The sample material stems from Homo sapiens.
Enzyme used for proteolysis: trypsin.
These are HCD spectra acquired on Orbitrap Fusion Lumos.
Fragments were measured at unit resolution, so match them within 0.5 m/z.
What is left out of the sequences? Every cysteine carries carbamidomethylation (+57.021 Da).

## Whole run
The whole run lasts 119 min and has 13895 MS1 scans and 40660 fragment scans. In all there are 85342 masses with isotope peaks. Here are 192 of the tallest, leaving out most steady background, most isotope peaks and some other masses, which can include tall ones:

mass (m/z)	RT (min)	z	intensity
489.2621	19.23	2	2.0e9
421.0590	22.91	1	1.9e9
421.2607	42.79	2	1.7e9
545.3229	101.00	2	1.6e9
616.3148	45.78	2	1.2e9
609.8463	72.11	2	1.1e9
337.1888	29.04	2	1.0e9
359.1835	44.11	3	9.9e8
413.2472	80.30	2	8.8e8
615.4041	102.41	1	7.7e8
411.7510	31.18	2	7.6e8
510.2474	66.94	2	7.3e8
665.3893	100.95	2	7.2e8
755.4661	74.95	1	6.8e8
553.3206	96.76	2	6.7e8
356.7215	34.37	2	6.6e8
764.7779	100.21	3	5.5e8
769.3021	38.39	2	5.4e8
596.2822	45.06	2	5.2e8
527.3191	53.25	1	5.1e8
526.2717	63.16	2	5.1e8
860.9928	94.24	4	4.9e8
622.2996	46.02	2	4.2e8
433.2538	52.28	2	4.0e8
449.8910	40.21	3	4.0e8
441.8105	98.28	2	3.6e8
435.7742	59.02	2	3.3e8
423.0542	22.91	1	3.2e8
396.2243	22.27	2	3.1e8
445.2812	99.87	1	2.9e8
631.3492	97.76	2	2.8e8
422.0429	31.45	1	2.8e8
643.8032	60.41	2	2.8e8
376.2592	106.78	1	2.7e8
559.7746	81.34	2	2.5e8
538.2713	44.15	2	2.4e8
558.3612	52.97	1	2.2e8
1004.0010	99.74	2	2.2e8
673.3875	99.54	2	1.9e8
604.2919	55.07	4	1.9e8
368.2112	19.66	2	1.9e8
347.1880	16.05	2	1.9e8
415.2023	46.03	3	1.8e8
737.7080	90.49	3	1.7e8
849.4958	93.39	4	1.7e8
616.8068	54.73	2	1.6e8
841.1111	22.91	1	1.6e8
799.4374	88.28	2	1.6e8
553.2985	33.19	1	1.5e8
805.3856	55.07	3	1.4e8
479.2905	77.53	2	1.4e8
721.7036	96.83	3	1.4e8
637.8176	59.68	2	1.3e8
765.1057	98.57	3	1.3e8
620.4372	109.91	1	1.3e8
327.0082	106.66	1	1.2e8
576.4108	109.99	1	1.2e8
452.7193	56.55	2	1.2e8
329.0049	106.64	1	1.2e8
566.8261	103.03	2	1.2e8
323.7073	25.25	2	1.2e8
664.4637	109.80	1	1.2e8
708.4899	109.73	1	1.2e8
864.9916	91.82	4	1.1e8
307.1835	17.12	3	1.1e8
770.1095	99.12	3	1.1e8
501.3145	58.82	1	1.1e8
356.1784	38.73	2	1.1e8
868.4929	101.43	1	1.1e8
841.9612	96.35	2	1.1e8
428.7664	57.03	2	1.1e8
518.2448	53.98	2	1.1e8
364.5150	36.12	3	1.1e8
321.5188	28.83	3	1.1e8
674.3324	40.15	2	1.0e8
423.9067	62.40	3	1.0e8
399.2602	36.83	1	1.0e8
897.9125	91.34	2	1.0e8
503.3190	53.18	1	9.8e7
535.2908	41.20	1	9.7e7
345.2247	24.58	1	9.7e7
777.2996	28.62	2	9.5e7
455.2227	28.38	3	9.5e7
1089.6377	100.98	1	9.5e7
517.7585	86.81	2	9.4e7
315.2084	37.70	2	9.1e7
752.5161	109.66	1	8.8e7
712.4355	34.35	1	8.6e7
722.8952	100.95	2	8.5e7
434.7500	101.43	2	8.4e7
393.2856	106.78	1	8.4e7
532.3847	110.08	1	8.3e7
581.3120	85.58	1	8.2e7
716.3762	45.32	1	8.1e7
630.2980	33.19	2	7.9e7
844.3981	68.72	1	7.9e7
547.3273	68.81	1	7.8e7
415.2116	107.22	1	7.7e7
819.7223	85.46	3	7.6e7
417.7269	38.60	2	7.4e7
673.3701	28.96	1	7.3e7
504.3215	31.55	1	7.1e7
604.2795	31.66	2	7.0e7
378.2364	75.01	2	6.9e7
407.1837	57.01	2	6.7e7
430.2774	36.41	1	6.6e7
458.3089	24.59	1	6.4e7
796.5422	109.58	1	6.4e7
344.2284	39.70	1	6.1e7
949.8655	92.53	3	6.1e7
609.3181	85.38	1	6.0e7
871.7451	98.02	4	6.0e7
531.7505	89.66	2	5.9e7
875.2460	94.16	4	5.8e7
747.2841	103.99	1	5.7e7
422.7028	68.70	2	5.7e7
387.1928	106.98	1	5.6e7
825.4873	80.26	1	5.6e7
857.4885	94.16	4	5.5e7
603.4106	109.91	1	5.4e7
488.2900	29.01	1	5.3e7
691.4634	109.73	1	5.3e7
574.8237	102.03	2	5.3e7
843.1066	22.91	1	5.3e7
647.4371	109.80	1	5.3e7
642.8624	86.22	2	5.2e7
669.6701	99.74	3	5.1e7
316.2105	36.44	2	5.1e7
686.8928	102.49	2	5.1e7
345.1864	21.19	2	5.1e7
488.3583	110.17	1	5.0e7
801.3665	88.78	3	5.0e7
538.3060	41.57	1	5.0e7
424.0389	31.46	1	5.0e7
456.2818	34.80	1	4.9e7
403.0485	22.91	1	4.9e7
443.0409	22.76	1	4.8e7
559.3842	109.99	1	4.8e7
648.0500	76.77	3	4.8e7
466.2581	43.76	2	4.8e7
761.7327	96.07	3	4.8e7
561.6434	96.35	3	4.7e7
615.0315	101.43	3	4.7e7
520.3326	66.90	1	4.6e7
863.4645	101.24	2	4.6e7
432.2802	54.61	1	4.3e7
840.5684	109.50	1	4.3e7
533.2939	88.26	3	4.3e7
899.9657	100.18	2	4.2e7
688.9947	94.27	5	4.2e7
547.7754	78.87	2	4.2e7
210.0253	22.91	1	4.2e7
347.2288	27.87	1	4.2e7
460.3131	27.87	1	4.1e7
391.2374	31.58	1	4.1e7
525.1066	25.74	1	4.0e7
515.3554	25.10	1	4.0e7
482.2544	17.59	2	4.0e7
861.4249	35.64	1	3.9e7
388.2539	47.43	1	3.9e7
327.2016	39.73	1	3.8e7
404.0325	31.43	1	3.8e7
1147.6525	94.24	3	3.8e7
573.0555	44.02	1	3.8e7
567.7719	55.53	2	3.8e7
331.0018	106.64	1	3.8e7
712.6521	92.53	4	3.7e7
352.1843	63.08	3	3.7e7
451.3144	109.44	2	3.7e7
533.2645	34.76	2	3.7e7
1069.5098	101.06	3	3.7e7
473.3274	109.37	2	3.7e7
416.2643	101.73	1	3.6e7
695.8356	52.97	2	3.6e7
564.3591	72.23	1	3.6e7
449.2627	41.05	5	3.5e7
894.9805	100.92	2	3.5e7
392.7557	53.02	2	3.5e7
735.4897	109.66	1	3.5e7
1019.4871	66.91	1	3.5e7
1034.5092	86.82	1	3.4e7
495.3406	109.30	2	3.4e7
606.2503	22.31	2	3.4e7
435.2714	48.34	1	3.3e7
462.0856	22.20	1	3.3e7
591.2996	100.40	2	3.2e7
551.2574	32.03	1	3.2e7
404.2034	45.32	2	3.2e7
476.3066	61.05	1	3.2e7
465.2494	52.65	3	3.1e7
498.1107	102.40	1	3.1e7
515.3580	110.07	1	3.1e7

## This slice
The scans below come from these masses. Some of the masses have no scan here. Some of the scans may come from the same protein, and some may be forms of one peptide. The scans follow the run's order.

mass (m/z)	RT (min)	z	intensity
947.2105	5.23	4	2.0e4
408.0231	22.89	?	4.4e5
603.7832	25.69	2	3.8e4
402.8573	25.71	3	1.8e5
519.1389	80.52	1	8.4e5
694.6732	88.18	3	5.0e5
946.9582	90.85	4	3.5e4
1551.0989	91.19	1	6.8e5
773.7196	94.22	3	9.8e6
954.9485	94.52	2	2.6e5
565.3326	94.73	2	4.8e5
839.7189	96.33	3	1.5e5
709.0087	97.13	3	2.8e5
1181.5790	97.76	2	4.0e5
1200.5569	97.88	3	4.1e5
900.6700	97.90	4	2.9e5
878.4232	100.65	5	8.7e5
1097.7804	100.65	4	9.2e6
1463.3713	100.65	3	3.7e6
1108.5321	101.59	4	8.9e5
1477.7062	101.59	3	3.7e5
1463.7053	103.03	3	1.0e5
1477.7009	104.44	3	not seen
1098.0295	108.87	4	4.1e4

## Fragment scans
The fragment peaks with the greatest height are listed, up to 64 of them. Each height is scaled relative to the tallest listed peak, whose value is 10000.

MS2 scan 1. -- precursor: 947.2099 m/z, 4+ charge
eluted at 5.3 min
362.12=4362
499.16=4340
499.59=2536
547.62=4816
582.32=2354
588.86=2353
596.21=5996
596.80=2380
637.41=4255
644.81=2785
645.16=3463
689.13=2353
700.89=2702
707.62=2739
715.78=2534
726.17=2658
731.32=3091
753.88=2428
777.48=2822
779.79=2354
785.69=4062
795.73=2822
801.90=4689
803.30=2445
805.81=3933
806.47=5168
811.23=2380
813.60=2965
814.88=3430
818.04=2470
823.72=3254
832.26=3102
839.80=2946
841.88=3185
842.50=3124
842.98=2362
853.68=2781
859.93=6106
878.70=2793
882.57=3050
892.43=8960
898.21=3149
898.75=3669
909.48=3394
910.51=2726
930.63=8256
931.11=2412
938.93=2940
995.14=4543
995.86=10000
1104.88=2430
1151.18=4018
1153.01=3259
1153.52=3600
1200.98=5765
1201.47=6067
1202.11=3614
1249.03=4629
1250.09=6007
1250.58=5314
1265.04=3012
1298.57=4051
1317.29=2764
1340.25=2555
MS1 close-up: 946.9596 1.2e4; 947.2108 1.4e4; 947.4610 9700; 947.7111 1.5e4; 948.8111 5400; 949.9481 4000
Top hit: YGPQYGHPPPPPPPPEYGPHADSPVLMVYGLDQSK picked at isotope +1
Estimated probability: 0.85
From: Heterogeneous nuclear ribonucleoprotein L (HNRNPL, P14866)
Annotation:
m/z 596.21: b_11++
m/z 1200.98: y_22++
m/z 1249.03: y_23++
m/z 995.14: y_28+++
m/z 362.12: y_3
m/z 499.16: b_9++
m/z 1153.52: y_10
m/z 645.16: b_12++
m/z 909.48: y_8
m/z 803.30: b_7

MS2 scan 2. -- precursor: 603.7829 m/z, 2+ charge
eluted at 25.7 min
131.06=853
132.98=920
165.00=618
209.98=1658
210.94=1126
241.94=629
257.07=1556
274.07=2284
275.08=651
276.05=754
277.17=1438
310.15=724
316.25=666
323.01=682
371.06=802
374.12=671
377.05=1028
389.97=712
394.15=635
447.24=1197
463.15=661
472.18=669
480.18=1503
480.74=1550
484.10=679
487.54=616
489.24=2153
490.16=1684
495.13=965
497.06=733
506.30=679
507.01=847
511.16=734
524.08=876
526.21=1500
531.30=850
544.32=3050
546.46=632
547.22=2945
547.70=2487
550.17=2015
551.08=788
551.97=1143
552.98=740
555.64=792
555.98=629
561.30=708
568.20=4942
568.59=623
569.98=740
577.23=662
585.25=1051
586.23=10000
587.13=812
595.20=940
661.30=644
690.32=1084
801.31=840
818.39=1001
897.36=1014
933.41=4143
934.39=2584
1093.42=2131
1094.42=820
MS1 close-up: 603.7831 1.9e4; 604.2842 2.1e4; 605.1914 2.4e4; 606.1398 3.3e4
Top hit: ICDQSGVHYK
Estimated probability: 0.99
From: 5-taurinomethyluridine-[tRNA] synthase subunit MTO1, mitochondrial (MTO1, Q9Y2Z2)
Annotation:
m/z 586.23: b_5-H2O or y_5-NH3
m/z 933.41: y_8
m/z 547.22: y_9++
m/z 934.39: y_8 iso1
m/z 274.07: b_2
m/z 489.24: a_4
m/z 1093.42: y_9
m/z 257.07: b_2-NH3
m/z 447.24: y_3
m/z 690.32: y_6
m/z 585.25: y_5-H2O
m/z 897.36: b_8
m/z 818.39: y_7
m/z 801.31: y_7-NH3
m/z 1094.42: y_9 iso1
m/z 371.06: b_3-H2O
m/z 310.15: y_2
m/z 661.30: b_6
m/z 546.46: y_4

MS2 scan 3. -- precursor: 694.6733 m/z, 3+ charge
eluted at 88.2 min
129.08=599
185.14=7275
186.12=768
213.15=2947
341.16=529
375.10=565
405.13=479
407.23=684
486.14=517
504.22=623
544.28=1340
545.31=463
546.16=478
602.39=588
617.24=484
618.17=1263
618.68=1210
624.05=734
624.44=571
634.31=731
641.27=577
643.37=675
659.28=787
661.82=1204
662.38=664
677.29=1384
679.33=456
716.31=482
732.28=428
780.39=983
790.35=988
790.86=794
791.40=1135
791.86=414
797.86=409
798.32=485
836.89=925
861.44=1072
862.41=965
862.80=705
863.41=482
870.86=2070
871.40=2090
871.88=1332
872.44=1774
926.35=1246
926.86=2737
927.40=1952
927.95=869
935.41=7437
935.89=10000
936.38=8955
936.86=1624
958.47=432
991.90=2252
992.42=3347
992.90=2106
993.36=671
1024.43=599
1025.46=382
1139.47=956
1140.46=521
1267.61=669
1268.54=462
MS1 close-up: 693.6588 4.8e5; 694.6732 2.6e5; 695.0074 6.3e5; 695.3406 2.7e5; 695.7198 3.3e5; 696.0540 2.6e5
Top hit: VIECDVVKDYAFVHMEK
Estimated probability: 0.99
From: RNA-binding protein 14 (RBM14, Q96PK6)
Annotation:
m/z 935.89: y_15++
m/z 185.14: a_2
m/z 992.42: y_16++
m/z 213.15: b_2
m/z 871.40: y_14++
m/z 544.28: y_4
m/z 618.17: y_15-H2O+++
m/z 926.35: y_15-H2O++ or b_8-NH3
m/z 661.82: y_16+++
m/z 861.44: y_7
m/z 790.35: y_6
m/z 1139.47: y_9
m/z 790.86: y_13++
m/z 634.31: y_10++
m/z 407.23: y_3
m/z 643.37: y_5
m/z 1267.61: y_10
m/z 129.08: y_1-H2O
m/z 1024.43: y_8
m/z 602.39: b_10-H2O++
m/z 1140.46: y_9 iso1
m/z 617.24: b_5
m/z 716.31: b_6
m/z 545.31: y_4 iso1
m/z 1268.54: y_10 iso1
m/z 1025.46: y_8 iso1

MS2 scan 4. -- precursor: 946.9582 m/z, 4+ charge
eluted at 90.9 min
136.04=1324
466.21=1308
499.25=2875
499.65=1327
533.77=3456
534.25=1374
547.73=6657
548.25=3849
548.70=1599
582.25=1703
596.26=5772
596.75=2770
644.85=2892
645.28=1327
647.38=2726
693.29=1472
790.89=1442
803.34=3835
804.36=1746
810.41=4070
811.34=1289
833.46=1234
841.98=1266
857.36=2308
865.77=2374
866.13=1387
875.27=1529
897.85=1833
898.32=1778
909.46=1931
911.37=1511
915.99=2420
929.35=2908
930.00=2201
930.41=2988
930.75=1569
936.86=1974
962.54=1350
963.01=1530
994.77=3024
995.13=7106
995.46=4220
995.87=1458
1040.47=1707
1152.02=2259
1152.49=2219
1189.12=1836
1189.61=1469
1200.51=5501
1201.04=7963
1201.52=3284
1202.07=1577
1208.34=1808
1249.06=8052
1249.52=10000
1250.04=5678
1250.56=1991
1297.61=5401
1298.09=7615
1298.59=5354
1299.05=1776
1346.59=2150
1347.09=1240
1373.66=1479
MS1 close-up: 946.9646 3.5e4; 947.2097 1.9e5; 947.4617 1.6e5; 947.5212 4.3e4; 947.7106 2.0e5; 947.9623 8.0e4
Top hit: YGPQYGHPPPPPPPPEYGPHADSPVLMVYGLDQSK
Estimated probability: 0.98
From: Heterogeneous nuclear ribonucleoprotein L (HNRNPL, P14866)
Annotation:
m/z 1249.52: y_23++
m/z 1201.04: y_22++
m/z 1298.09: y_24++
m/z 995.13: y_28+++
m/z 547.73: b_10++
m/z 596.26: b_11++
m/z 810.41: y_7
m/z 803.34: b_7
m/z 930.41: y_26+++
m/z 929.35: y_17++
m/z 644.85: b_12++
m/z 499.25: b_9++
m/z 647.38: y_6
m/z 915.99: b_26+++
m/z 865.77: y_24+++
m/z 1152.02: y_21++
m/z 1346.59: y_25++
m/z 936.86: b_17++
m/z 909.46: y_8
m/z 1189.12: y_33+++
m/z 897.85: y_25+++
m/z 804.36: b_7 iso1
m/z 1040.47: y_9
m/z 1373.66: b_26++
m/z 693.29: y_19+++ or b_13++
m/z 962.54: y_27+++
m/z 136.04: immonium Y
m/z 811.34: y_7 iso1
m/z 833.46: y_23+++

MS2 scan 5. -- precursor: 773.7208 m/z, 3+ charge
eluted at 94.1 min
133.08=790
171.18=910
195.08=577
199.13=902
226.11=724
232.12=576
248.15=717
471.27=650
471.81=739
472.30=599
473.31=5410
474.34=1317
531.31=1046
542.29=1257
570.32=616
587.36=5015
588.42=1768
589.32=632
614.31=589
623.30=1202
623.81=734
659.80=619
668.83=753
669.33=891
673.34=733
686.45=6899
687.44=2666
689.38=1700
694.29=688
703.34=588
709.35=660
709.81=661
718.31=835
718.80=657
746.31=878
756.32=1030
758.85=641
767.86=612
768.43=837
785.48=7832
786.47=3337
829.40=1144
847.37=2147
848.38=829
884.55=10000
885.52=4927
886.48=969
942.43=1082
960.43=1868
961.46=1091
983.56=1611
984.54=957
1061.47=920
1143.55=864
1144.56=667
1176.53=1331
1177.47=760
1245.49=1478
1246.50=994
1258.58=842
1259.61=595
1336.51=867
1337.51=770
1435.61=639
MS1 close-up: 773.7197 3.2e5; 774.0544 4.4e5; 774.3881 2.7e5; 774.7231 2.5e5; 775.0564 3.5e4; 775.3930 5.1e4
Top hit: GHFEAFGTLTDCVVVVNPQTK
Estimated probability: 0.99
From: Heterogeneous nuclear ribonucleoprotein A0 (HNRNPA0, Q13151)
Annotation:
m/z 884.55: y_8
m/z 785.48: y_7
m/z 686.45: y_6
m/z 473.31: y_4
m/z 587.36: y_5
m/z 885.52: y_8 iso1
m/z 786.47: y_7 iso1
m/z 687.44: y_6 iso1
m/z 847.37: b_8
m/z 960.43: b_9
m/z 588.42: y_5 iso1
m/z 689.38: b_6
m/z 983.56: y_9
m/z 1176.53: b_11
m/z 474.34: y_4 iso1
m/z 542.29: b_5
m/z 829.40: b_8-H2O
m/z 961.46: b_9 iso1
m/z 942.43: b_9-H2O
m/z 531.31: b_10++
m/z 984.54: y_9 iso1
m/z 1061.47: b_10
m/z 746.31: b_7
m/z 1336.51: b_12
m/z 1143.55: y_10
m/z 1258.58: y_11
m/z 718.31: b_13++
m/z 848.38: b_8 iso1
m/z 1337.51: b_12 iso1
m/z 1177.47: b_11 iso1
m/z 668.83: b_12++
m/z 248.15: y_2
m/z 1144.56: y_10 iso1
m/z 709.35: b_13-H2O++
m/z 471.27: b_4
m/z 758.85: b_14-H2O++
m/z 1435.61: b_13
m/z 659.80: b_12-H2O++
m/z 570.32: y_5-NH3
m/z 1259.61: y_11 iso1
m/z 195.08: b_2

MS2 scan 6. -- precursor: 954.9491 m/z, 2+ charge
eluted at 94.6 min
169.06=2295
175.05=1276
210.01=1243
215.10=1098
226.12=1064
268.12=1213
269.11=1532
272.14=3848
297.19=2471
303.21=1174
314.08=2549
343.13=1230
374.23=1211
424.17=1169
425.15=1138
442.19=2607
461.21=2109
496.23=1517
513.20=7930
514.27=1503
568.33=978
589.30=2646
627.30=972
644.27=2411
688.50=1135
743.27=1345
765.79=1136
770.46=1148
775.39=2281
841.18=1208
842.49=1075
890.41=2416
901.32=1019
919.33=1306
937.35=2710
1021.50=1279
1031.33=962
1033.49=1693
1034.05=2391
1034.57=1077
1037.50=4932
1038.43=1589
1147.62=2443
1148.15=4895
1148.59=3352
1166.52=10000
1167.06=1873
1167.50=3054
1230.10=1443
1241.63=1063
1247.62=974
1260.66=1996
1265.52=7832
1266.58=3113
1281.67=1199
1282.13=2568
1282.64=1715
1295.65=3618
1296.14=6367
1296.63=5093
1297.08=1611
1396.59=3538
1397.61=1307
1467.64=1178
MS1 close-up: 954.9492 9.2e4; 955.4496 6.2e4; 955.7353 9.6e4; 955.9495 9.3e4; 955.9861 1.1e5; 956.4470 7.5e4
Top hit: (+43.01)-NGVQAMVEFDSVQSAQR
Estimated probability: 0.50
From: Heterogeneous nuclear ribonucleoprotein L (HNRNPL, P14866), if the peptide is right
Annotation:
m/z 1166.52: y_10
m/z 513.20: b_5
m/z 1265.52: y_11
m/z 1037.50: y_9
m/z 1396.59: y_12
m/z 1266.58: y_11 iso1
m/z 589.30: y_5
m/z 442.19: b_4
m/z 314.08: b_3
m/z 297.19: b_3-NH3
m/z 890.41: y_8
m/z 644.27: b_6
m/z 775.39: y_7
m/z 461.21: y_4
m/z 1038.43: y_9 iso1
m/z 496.23: b_5-NH3
m/z 514.27: b_5 iso1
m/z 743.27: b_7
m/z 1397.61: y_12 iso1
m/z 175.05: y_1
m/z 374.23: y_3
m/z 1467.64: y_13
m/z 303.21: y_2
m/z 424.17: b_4-H2O
m/z 215.10: b_2
m/z 1247.62: y_11-H2O
m/z 627.30: b_6-NH3

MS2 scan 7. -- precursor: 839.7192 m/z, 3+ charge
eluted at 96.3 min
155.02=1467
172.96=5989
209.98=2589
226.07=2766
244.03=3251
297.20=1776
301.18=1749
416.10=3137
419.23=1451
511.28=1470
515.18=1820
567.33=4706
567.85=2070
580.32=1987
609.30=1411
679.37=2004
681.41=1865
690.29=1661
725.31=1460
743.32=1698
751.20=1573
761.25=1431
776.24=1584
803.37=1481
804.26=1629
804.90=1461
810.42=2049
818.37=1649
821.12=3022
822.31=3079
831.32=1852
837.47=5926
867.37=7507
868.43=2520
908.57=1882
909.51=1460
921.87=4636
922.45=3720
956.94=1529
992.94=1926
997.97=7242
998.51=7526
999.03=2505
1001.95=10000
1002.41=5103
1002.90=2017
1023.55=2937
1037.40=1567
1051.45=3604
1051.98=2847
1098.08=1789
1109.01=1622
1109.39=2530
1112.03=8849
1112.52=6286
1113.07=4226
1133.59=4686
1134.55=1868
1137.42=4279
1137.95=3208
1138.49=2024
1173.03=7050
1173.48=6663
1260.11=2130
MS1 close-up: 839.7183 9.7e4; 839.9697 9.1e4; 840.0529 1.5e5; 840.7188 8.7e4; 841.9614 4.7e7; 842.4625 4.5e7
Top hit: (+43.01)-EAGDVCYADVQKDGVGMVEYLR
Estimated probability: 0.90
From: Serine/arginine-rich splicing factor 9 (SRSF9, Q13242)
Annotation:
m/z 1001.95: y_17++
m/z 867.37: y_7
m/z 1173.03: y_21++
m/z 172.96: b_1
m/z 921.87: y_16++
m/z 1137.42: y_20++
m/z 1051.45: y_18++
m/z 244.03: b_2
m/z 416.10: b_4
m/z 1023.55: y_9
m/z 226.07: b_2-H2O or y_3++
m/z 1109.39: y_19++
m/z 868.43: y_7 iso1
m/z 810.42: y_6
m/z 1138.49: y_10
m/z 679.37: y_5
m/z 580.32: y_4
m/z 992.94: y_17-H2O++
m/z 681.41: b_12-H2O++
m/z 831.32: y_15-H2O++
m/z 515.18: b_5
m/z 301.18: b_3
m/z 690.29: b_12++
m/z 776.24: b_14++
m/z 804.90: y_14++

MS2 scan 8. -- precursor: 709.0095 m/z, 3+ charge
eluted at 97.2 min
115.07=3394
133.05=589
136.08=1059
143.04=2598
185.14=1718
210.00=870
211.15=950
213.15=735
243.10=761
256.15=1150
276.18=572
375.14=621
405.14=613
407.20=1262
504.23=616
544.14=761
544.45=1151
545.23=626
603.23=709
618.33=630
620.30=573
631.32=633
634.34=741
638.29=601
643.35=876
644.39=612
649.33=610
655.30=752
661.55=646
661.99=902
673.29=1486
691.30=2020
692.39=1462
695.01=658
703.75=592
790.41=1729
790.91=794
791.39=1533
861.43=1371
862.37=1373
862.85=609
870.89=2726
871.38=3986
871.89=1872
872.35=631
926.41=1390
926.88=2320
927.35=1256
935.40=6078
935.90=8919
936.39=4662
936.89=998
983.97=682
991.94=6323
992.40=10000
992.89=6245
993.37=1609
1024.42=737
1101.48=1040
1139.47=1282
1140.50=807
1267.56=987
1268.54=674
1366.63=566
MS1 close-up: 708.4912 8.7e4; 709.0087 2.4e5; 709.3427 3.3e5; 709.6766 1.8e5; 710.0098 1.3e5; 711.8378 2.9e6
Against scan 3, the neutral mass is about 43.01 Da heavier. Shared peaks include that scan's y_9, y_10, y_10++, y_13++, y_14++, y_15++, y_16++ and y_16+++. Shifted by that mass: that scan's b_2 to 256.15.
Top hit: (+43.01)-VIECDVVKDYAFVHMEK
Estimated probability: 0.85
From: RNA-binding protein 14 (RBM14, Q96PK6)
Annotation:
m/z 992.40: y_16++
m/z 935.90: y_15++
m/z 871.38: y_14++
m/z 115.07: a_1
m/z 143.04: b_1
m/z 790.41: y_6
m/z 926.41: y_15-H2O++
m/z 862.37: y_14-NH3++ or y_14-H2O++
m/z 861.43: y_7
m/z 1139.47: y_9
m/z 407.20: y_3
m/z 544.45: y_4
m/z 256.15: b_2
m/z 136.08: immonium Y
m/z 1101.48: b_9
m/z 1267.56: y_10
m/z 661.99: y_16+++
m/z 643.35: y_5
m/z 1140.50: y_9 iso1
m/z 790.91: y_13++
m/z 634.34: y_10++
m/z 1024.42: y_8
m/z 1268.54: y_10 iso1
m/z 276.18: y_2
m/z 1366.63: y_11

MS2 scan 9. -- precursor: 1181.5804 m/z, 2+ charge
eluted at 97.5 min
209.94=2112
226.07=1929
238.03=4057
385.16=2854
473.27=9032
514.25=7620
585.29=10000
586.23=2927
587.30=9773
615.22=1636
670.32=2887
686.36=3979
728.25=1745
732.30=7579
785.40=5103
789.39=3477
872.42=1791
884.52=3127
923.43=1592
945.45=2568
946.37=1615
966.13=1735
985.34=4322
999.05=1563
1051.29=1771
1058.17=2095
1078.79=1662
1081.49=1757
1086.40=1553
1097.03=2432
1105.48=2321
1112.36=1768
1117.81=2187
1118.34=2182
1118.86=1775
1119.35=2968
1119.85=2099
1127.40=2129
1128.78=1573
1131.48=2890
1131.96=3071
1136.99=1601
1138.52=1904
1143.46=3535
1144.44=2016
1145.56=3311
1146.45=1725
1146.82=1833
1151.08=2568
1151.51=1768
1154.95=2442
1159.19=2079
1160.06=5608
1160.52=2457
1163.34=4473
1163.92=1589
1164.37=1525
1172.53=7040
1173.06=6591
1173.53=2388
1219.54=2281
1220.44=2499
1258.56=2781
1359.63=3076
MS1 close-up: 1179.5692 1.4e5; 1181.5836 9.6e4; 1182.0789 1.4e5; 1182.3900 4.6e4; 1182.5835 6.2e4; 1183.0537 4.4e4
Against scan 5, this peptide measures about 43.01 Da heavier. Shared peaks include scan 5's y_4, y_5, y_6, y_7, y_8, y_10 and y_11. Shifted by that mass: that scan's b_2 to 238.03, b_4 to 514.25, b_5 to 585.29, b_6 to 732.30, b_7 to 789.39.
Top hit: (+43.01)-GHFEAFGTLTDCVVVVNPQTK
Estimated probability: 0.85
From: Heterogeneous nuclear ribonucleoprotein A0 (HNRNPA0, Q13151)
Annotation:
m/z 585.29: b_5
m/z 587.30: y_5
m/z 473.27: y_4
m/z 514.25: b_4
m/z 732.30: b_6
m/z 1172.53: precursor-H2O++
m/z 785.40: y_7
m/z 238.03: b_2
m/z 686.36: y_6
m/z 1143.46: y_10
m/z 789.39: b_7
m/z 884.52: y_8
m/z 1359.63: y_12
m/z 1131.96: y_20++
m/z 586.23: b_5 iso1
m/z 385.16: b_3
m/z 1258.56: y_11
m/z 945.45: b_17++
m/z 1219.54: b_11
m/z 1058.17: b_19++
m/z 1144.44: y_10 iso1
m/z 872.42: b_8-H2O
m/z 1086.40: b_10-H2O

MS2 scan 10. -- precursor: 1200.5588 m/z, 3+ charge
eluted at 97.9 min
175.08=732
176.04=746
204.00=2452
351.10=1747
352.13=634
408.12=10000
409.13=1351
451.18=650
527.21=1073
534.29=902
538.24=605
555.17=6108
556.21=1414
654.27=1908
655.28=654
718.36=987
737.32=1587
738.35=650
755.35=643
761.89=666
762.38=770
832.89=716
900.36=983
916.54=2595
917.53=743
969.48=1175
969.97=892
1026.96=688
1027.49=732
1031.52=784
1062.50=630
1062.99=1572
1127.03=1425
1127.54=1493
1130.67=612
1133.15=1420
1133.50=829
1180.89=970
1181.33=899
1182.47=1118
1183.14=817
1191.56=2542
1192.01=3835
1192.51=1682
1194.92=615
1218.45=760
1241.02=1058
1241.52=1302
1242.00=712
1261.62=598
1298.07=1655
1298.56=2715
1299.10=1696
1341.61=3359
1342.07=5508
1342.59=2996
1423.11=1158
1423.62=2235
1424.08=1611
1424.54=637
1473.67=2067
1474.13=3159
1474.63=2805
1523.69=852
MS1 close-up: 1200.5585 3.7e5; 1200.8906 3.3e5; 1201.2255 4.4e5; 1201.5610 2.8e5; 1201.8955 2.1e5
Top hit: (+43.01)-CFGFVTYSNVEEADAAMAASPHAVDGNTVELKR
Estimated probability: 0.90
From: Heterogeneous nuclear ribonucleoprotein A0 (HNRNPA0, Q13151)
Annotation:
m/z 408.12: b_3
m/z 555.17: b_4
m/z 1342.07: y_26++
m/z 1192.01: y_23++
m/z 1474.13: y_28++
m/z 1298.56: y_25++
m/z 916.54: y_8
m/z 204.00: b_1
m/z 1423.62: y_27++
m/z 654.27: b_5
m/z 351.10: b_2
m/z 737.32: b_6-H2O
m/z 1062.99: y_21++
m/z 1127.54: y_22++
m/z 1133.15: y_32+++
m/z 556.21: b_4 iso1
m/z 409.13: b_3 iso1
m/z 1241.52: y_24++
m/z 969.48: y_19++
m/z 527.21: a_4
m/z 718.36: y_13++
m/z 900.36: b_7-H2O
m/z 1523.69: y_29++
m/z 1031.52: y_9
m/z 762.38: y_14++
m/z 1218.45: b_10
m/z 176.04: a_1
m/z 917.53: y_8 iso1
m/z 175.08: y_1
m/z 1027.49: y_20++
m/z 832.89: y_16++
m/z 655.28: b_5 iso1
m/z 738.35: b_6-H2O iso1
m/z 755.35: b_6
m/z 1130.67: y_10

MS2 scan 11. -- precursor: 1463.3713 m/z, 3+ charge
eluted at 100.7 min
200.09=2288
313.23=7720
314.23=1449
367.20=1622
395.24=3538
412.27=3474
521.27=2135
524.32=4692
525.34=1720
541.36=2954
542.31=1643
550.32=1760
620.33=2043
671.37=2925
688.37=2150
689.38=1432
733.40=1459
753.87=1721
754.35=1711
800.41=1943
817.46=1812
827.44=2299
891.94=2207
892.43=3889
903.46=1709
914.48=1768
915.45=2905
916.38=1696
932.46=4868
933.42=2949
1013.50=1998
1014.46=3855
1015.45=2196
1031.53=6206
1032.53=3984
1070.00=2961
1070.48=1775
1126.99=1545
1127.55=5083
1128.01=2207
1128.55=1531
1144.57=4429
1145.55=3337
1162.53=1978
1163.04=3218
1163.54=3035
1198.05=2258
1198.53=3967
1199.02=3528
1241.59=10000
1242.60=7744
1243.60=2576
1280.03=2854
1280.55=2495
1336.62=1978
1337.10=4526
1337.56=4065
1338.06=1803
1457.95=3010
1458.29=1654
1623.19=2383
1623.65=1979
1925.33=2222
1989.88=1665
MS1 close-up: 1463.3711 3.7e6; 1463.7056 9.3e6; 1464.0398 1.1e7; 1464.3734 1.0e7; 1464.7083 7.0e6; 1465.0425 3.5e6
Top hit: QALVEFEDVLGACNAVNYAADNQIYIAGHPAFVNYSTSQK
Estimated probability: 0.99
From: Heterogeneous nuclear ribonucleoprotein L (HNRNPL, P14866)
Annotation:
m/z 1241.59: y_11
m/z 1242.60: y_11 iso1
m/z 313.23: b_3
m/z 1031.53: b_9
m/z 932.46: b_8
m/z 524.32: b_5-NH3
m/z 1337.10: y_24++
m/z 1144.57: y_10 or b_10
m/z 1032.53: b_9 iso1
m/z 1198.53: y_22++
m/z 892.43: y_16++
m/z 1014.46: b_9-NH3
m/z 395.24: b_4-NH3
m/z 412.27: b_4
m/z 1163.04: y_21++
m/z 541.36: b_5
m/z 933.42: b_8 iso1
m/z 671.37: b_6-NH3
m/z 915.45: b_8-NH3
m/z 1280.03: y_23++
m/z 1623.19: y_30++ or b_30++
m/z 827.44: y_7
m/z 200.09: b_2
m/z 1015.45: b_9-NH3 iso1
m/z 688.37: b_6
m/z 1013.50: b_9-H2O
m/z 800.41: b_7-NH3
m/z 817.46: b_7
m/z 914.48: b_8-H2O
m/z 550.32: y_5
m/z 753.87: y_14++
m/z 525.34: b_5-NH3 iso1
m/z 916.38: b_8-NH3 iso1
m/z 1126.99: y_20++

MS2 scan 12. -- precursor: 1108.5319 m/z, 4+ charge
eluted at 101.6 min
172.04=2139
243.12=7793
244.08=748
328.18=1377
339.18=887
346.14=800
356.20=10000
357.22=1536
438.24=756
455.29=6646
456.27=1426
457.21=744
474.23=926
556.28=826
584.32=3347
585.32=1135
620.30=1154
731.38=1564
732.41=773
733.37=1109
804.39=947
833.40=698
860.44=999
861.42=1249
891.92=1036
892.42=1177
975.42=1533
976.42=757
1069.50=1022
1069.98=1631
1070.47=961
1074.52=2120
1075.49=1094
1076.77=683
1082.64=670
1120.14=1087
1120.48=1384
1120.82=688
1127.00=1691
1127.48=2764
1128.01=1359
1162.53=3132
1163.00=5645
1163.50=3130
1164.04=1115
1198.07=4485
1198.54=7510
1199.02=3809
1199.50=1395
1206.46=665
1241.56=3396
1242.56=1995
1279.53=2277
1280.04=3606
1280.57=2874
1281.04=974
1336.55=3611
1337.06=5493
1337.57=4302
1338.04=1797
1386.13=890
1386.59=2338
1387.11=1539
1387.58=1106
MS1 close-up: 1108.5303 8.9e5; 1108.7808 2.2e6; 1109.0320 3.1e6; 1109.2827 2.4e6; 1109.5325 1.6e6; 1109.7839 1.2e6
Compared with scan 11, this peptide measures about 43.01 Da heavier. Shared peaks include that scan's y_11, y_20++, y_21++, y_22++, y_23++ and y_24++. Shifted by that mass: that scan's b_2 to 243.12, b_3 to 356.20, b_4 to 455.29, b_5 to 584.32, b_6 to 731.38.
Top hit: (+43.01)-QALVEFEDVLGACNAVNYAADNQIYIAGHPAFVNYSTSQK
Estimated probability: 0.90
From: Heterogeneous nuclear ribonucleoprotein L (HNRNPL, P14866)
Annotation:
m/z 356.20: b_3
m/z 243.12: b_2
m/z 1198.54: y_22++
m/z 455.29: b_4
m/z 1163.00: y_21++
m/z 1337.06: y_24++
m/z 1280.04: y_23++
m/z 1241.56: y_11
m/z 584.32: b_5
m/z 1386.59: y_25++
m/z 172.04: b_1
m/z 1074.52: b_9
m/z 1242.56: y_11 iso1
m/z 1127.00: y_20++
m/z 731.38: b_6
m/z 357.22: b_3 iso1
m/z 975.42: b_8
m/z 456.27: b_4 iso1
m/z 328.18: a_3
m/z 585.32: b_5 iso1
m/z 1075.49: b_9 iso1
m/z 1120.14: y_31+++
m/z 1069.50: y_19++
m/z 860.44: b_7
m/z 339.18: b_3-NH3
m/z 556.28: a_5
m/z 732.41: b_6 iso1
m/z 976.42: b_8 iso1
m/z 438.24: b_4-NH3

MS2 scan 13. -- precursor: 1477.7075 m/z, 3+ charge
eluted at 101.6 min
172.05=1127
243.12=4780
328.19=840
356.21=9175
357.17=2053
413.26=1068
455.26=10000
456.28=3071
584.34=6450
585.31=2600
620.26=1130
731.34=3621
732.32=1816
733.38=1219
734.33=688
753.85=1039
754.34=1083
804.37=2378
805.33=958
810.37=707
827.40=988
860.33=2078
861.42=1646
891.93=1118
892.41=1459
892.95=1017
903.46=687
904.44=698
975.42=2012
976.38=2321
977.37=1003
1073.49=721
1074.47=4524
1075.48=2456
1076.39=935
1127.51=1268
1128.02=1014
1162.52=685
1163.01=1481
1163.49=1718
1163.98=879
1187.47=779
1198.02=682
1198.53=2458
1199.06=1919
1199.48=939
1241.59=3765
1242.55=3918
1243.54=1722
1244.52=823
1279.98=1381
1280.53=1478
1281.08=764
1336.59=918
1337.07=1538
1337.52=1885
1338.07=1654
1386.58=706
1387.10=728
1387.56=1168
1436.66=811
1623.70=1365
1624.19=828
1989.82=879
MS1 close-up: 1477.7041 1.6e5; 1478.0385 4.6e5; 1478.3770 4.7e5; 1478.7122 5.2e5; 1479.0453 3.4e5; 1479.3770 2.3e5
The same neutral mass as scan 12, in a different charge state and at about the same time. The peaks in common include that scan's b_8, b_9, y_11, y_21++, y_22++, y_23++, y_24++ and y_25++.
Top hit: (+43.01)-QALVEFEDVLGACNAVNYAADNQIYIAGHPAFVNYSTSQK
Estimated probability: 0.90
From: Heterogeneous nuclear ribonucleoprotein L (HNRNPL, P14866)
Annotation:
m/z 455.26: b_4
m/z 356.21: b_3
m/z 584.34: b_5
m/z 243.12: b_2
m/z 1074.47: b_9
m/z 1241.59: y_11
m/z 731.34: b_6
m/z 456.28: b_4 iso1
m/z 585.31: b_5 iso1
m/z 1198.53: y_22++
m/z 1075.48: b_9 iso1
m/z 860.33: b_7
m/z 357.17: b_3 iso1
m/z 975.42: b_8
m/z 732.32: b_6 iso1
m/z 1337.07: y_24++
m/z 1163.01: y_21++
m/z 892.41: y_16++
m/z 1279.98: y_23++
m/z 1127.51: y_10-NH3 or y_20++
m/z 172.05: b_1
m/z 754.34: y_14++
m/z 827.40: y_7
m/z 328.19: a_3
m/z 1187.47: b_10
m/z 1073.49: y_9
m/z 1386.58: y_25++

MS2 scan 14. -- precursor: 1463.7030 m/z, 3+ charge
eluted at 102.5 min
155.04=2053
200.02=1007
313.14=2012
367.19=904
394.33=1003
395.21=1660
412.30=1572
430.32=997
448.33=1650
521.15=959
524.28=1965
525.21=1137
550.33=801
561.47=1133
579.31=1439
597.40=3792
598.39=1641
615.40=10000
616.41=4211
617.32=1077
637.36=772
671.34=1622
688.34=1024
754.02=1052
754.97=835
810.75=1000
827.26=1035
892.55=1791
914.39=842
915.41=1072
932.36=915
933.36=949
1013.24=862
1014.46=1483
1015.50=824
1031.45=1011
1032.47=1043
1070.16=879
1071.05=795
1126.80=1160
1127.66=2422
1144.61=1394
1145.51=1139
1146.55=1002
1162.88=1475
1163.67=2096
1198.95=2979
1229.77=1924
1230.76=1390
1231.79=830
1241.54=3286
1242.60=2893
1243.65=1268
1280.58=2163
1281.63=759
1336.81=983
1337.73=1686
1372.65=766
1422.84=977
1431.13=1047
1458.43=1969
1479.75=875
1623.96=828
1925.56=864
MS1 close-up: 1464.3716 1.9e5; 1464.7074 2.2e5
Top hit: QALVEFEDVLGACNAVNYAADNQIYIAGHPAFVN(+0.98)YSTSQK
Estimated probability: 0.25
Next best: QALVEFEDVLGACNAVNYAADNQIYIAGHPAFVNYSTSQK picked at isotope +1, probability 0.20; QALVEFEDVLGACNAVNYAADN(+0.98)QIYIAGHPAFVNYSTSQK, probability 0.20
From: Heterogeneous nuclear ribonucleoprotein L (HNRNPL, P14866), if the peptide is right
Annotation for the first candidate:
m/z 1198.95: y_22++
m/z 1127.66: y_20++ or b_10-NH3
m/z 1280.58: y_23++
m/z 313.14: b_3
m/z 524.28: b_5-NH3
m/z 892.55: y_16++
m/z 395.21: b_4-NH3
m/z 671.34: b_6-NH3
m/z 412.30: b_4
m/z 1014.46: b_9-NH3
m/z 1162.88: y_21++
m/z 1144.61: b_10
m/z 915.41: b_8-NH3
m/z 688.34: b_6
m/z 1031.45: b_9
m/z 200.02: b_2
m/z 394.33: b_4-H2O
m/z 932.36: b_8
m/z 1070.16: y_19++
m/z 1013.24: y_18++
m/z 914.39: b_8-H2O
m/z 1015.50: b_9-NH3 iso1
m/z 550.33: y_5

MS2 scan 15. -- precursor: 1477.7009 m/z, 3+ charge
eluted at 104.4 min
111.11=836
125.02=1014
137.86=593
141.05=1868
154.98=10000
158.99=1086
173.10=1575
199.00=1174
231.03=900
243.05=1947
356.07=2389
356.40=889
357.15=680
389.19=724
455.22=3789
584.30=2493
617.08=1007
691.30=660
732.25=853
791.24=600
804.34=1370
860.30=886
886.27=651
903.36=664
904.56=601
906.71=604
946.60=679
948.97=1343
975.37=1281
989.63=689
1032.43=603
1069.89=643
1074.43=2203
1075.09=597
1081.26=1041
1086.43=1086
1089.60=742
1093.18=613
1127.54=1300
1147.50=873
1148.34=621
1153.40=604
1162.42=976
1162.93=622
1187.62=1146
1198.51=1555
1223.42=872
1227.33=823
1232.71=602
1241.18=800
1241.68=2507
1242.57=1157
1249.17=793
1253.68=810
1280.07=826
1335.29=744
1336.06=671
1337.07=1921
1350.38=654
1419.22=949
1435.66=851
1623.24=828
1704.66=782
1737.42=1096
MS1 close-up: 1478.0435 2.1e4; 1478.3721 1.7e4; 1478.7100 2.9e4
Top hit: (+43.01)-QALVEFEDVLGACNAVNYAADNQIYIAGHPAFVNYSTSQK
Estimated probability: 0.40
From: Heterogeneous nuclear ribonucleoprotein L (HNRNPL, P14866), if the peptide is right
Annotation:
m/z 455.22: b_4
m/z 1241.68: y_11
m/z 584.30: b_5
m/z 356.07: b_3
m/z 1074.43: b_9
m/z 243.05: b_2
m/z 1337.07: y_24++
m/z 1198.51: y_22++
m/z 948.97: y_17++
m/z 1127.54: y_10-NH3 or y_20++
m/z 975.37: b_8
m/z 1242.57: y_11 iso1
m/z 1187.62: b_10
m/z 1081.26: b_20-H2O++
m/z 1162.42: y_21++
m/z 860.30: b_7
m/z 1147.50: b_21++
m/z 1435.66: y_13
m/z 1623.24: y_30++
m/z 1280.07: y_23++

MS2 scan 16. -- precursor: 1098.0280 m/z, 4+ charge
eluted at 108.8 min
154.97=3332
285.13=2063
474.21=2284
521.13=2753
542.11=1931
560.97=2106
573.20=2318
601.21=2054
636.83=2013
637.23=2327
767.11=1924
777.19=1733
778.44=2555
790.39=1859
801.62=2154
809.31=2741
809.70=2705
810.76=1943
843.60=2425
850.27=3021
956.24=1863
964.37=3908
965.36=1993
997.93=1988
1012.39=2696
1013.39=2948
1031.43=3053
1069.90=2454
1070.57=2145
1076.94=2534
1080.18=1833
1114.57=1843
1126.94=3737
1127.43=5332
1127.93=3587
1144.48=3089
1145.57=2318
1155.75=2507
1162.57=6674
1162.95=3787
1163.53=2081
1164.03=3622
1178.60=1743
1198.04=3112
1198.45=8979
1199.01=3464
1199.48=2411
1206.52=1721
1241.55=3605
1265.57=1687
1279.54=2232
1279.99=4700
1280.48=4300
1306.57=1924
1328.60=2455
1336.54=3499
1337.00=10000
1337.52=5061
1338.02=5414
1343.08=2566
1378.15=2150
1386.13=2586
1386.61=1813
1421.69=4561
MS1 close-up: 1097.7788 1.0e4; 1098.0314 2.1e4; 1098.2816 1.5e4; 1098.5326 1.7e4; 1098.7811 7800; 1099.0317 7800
Top hit: QALVEFEDVLGACNAVNYAADNQIYIAGHPAFVNYSTSQK picked at isotope +1
Estimated probability: 0.40
Next best: QALVEFEDVLGACN(+0.98)AVNYAADNQIYIAGHPAFVNYSTSQK, probability 0.20; QALVEFEDVLGACNAVN(+0.98)YAADNQIYIAGHPAFVNYSTSQK, probability 0.10; QALVEFEDVLGACNAVNYAADN(+0.98)QIYIAGHPAFVNYSTSQK, probability 0.10
From: Heterogeneous nuclear ribonucleoprotein L (HNRNPL, P14866), if the peptide is right
Annotation for the first candidate:
m/z 1337.00: y_24++
m/z 1198.45: y_22++
m/z 1162.57: y_21++
m/z 1279.99: y_23++
m/z 1421.69: y_26++
m/z 1126.94: y_20++
m/z 1241.55: y_11
m/z 1144.48: y_10 or b_10
m/z 1031.43: b_9
m/z 1013.39: b_9-H2O
m/z 809.31: y_7-H2O or b_15++
m/z 1012.39: y_18++
m/z 1386.13: y_25++
m/z 285.13: a_3

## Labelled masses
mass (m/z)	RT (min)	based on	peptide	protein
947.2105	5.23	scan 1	YGPQYGHPPPPPPPPEYGPHADSPVLMVYGLDQSK picked at isotope +1	HNRNPL
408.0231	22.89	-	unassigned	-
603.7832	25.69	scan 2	ICDQSGVHYK	MTO1
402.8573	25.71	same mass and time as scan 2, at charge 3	ICDQSGVHYK	MTO1
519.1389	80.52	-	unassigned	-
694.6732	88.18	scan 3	VIECDVVKDYAFVHMEK	RBM14
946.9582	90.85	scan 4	YGPQYGHPPPPPPPPEYGPHADSPVLMVYGLDQSK	HNRNPL
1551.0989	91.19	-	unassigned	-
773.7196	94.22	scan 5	GHFEAFGTLTDCVVVVNPQTK	HNRNPA0
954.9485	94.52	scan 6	(+43.01)-NGVQAMVEFDSVQSAQR (uncertain)	HNRNPL, if the peptide is right
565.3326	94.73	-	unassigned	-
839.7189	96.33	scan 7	(+43.01)-EAGDVCYADVQKDGVGMVEYLR	SRSF9
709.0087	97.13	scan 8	(+43.01)-VIECDVVKDYAFVHMEK	RBM14
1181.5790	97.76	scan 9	(+43.01)-GHFEAFGTLTDCVVVVNPQTK	HNRNPA0
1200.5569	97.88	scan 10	(+43.01)-CFGFVTYSNVEEADAAMAASPHAVDGNTVELKR	HNRNPA0
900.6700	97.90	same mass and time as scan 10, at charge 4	(+43.01)-CFGFVTYSNVEEADAAMAASPHAVDGNTVELKR	HNRNPA0
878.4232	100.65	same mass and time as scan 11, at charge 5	QALVEFEDVLGACNAVNYAADNQIYIAGHPAFVNYSTSQK	HNRNPL
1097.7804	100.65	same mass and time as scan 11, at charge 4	QALVEFEDVLGACNAVNYAADNQIYIAGHPAFVNYSTSQK	HNRNPL
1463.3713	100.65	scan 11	QALVEFEDVLGACNAVNYAADNQIYIAGHPAFVNYSTSQK	HNRNPL
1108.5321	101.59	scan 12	(+43.01)-QALVEFEDVLGACNAVNYAADNQIYIAGHPAFVNYSTSQK	HNRNPL
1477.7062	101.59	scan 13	(+43.01)-QALVEFEDVLGACNAVNYAADNQIYIAGHPAFVNYSTSQK	HNRNPL
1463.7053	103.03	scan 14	QALVEFEDVLGACNAVNYAADNQIYIAGHPAFVN(+0.98)YSTSQK (only a guess)	HNRNPL, if the peptide is right
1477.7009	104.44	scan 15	(+43.01)-QALVEFEDVLGACNAVNYAADNQIYIAGHPAFVNYSTSQK (only a guess)	HNRNPL, if the peptide is right
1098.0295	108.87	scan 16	QALVEFEDVLGACNAVNYAADNQIYIAGHPAFVNYSTSQK picked at isotope +1 (only a guess)	HNRNPL, if the peptide is right

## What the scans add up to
- Scans 1, 4, 11, 12 and 13: 2 peptides of Heterogeneous nuclear ribonucleoprotein L (HNRNPL, P14866). These scans cover residues 139-178 and 359-393 of its 589 residues. Scans 6, 14, 15 and 16 may belong here too.
- Scans 5, 9 and 10: 2 peptides of Heterogeneous nuclear ribonucleoprotein A0 (HNRNPA0, Q13151). These scans cover residues 25-45 and 49-81 of its 305 residues.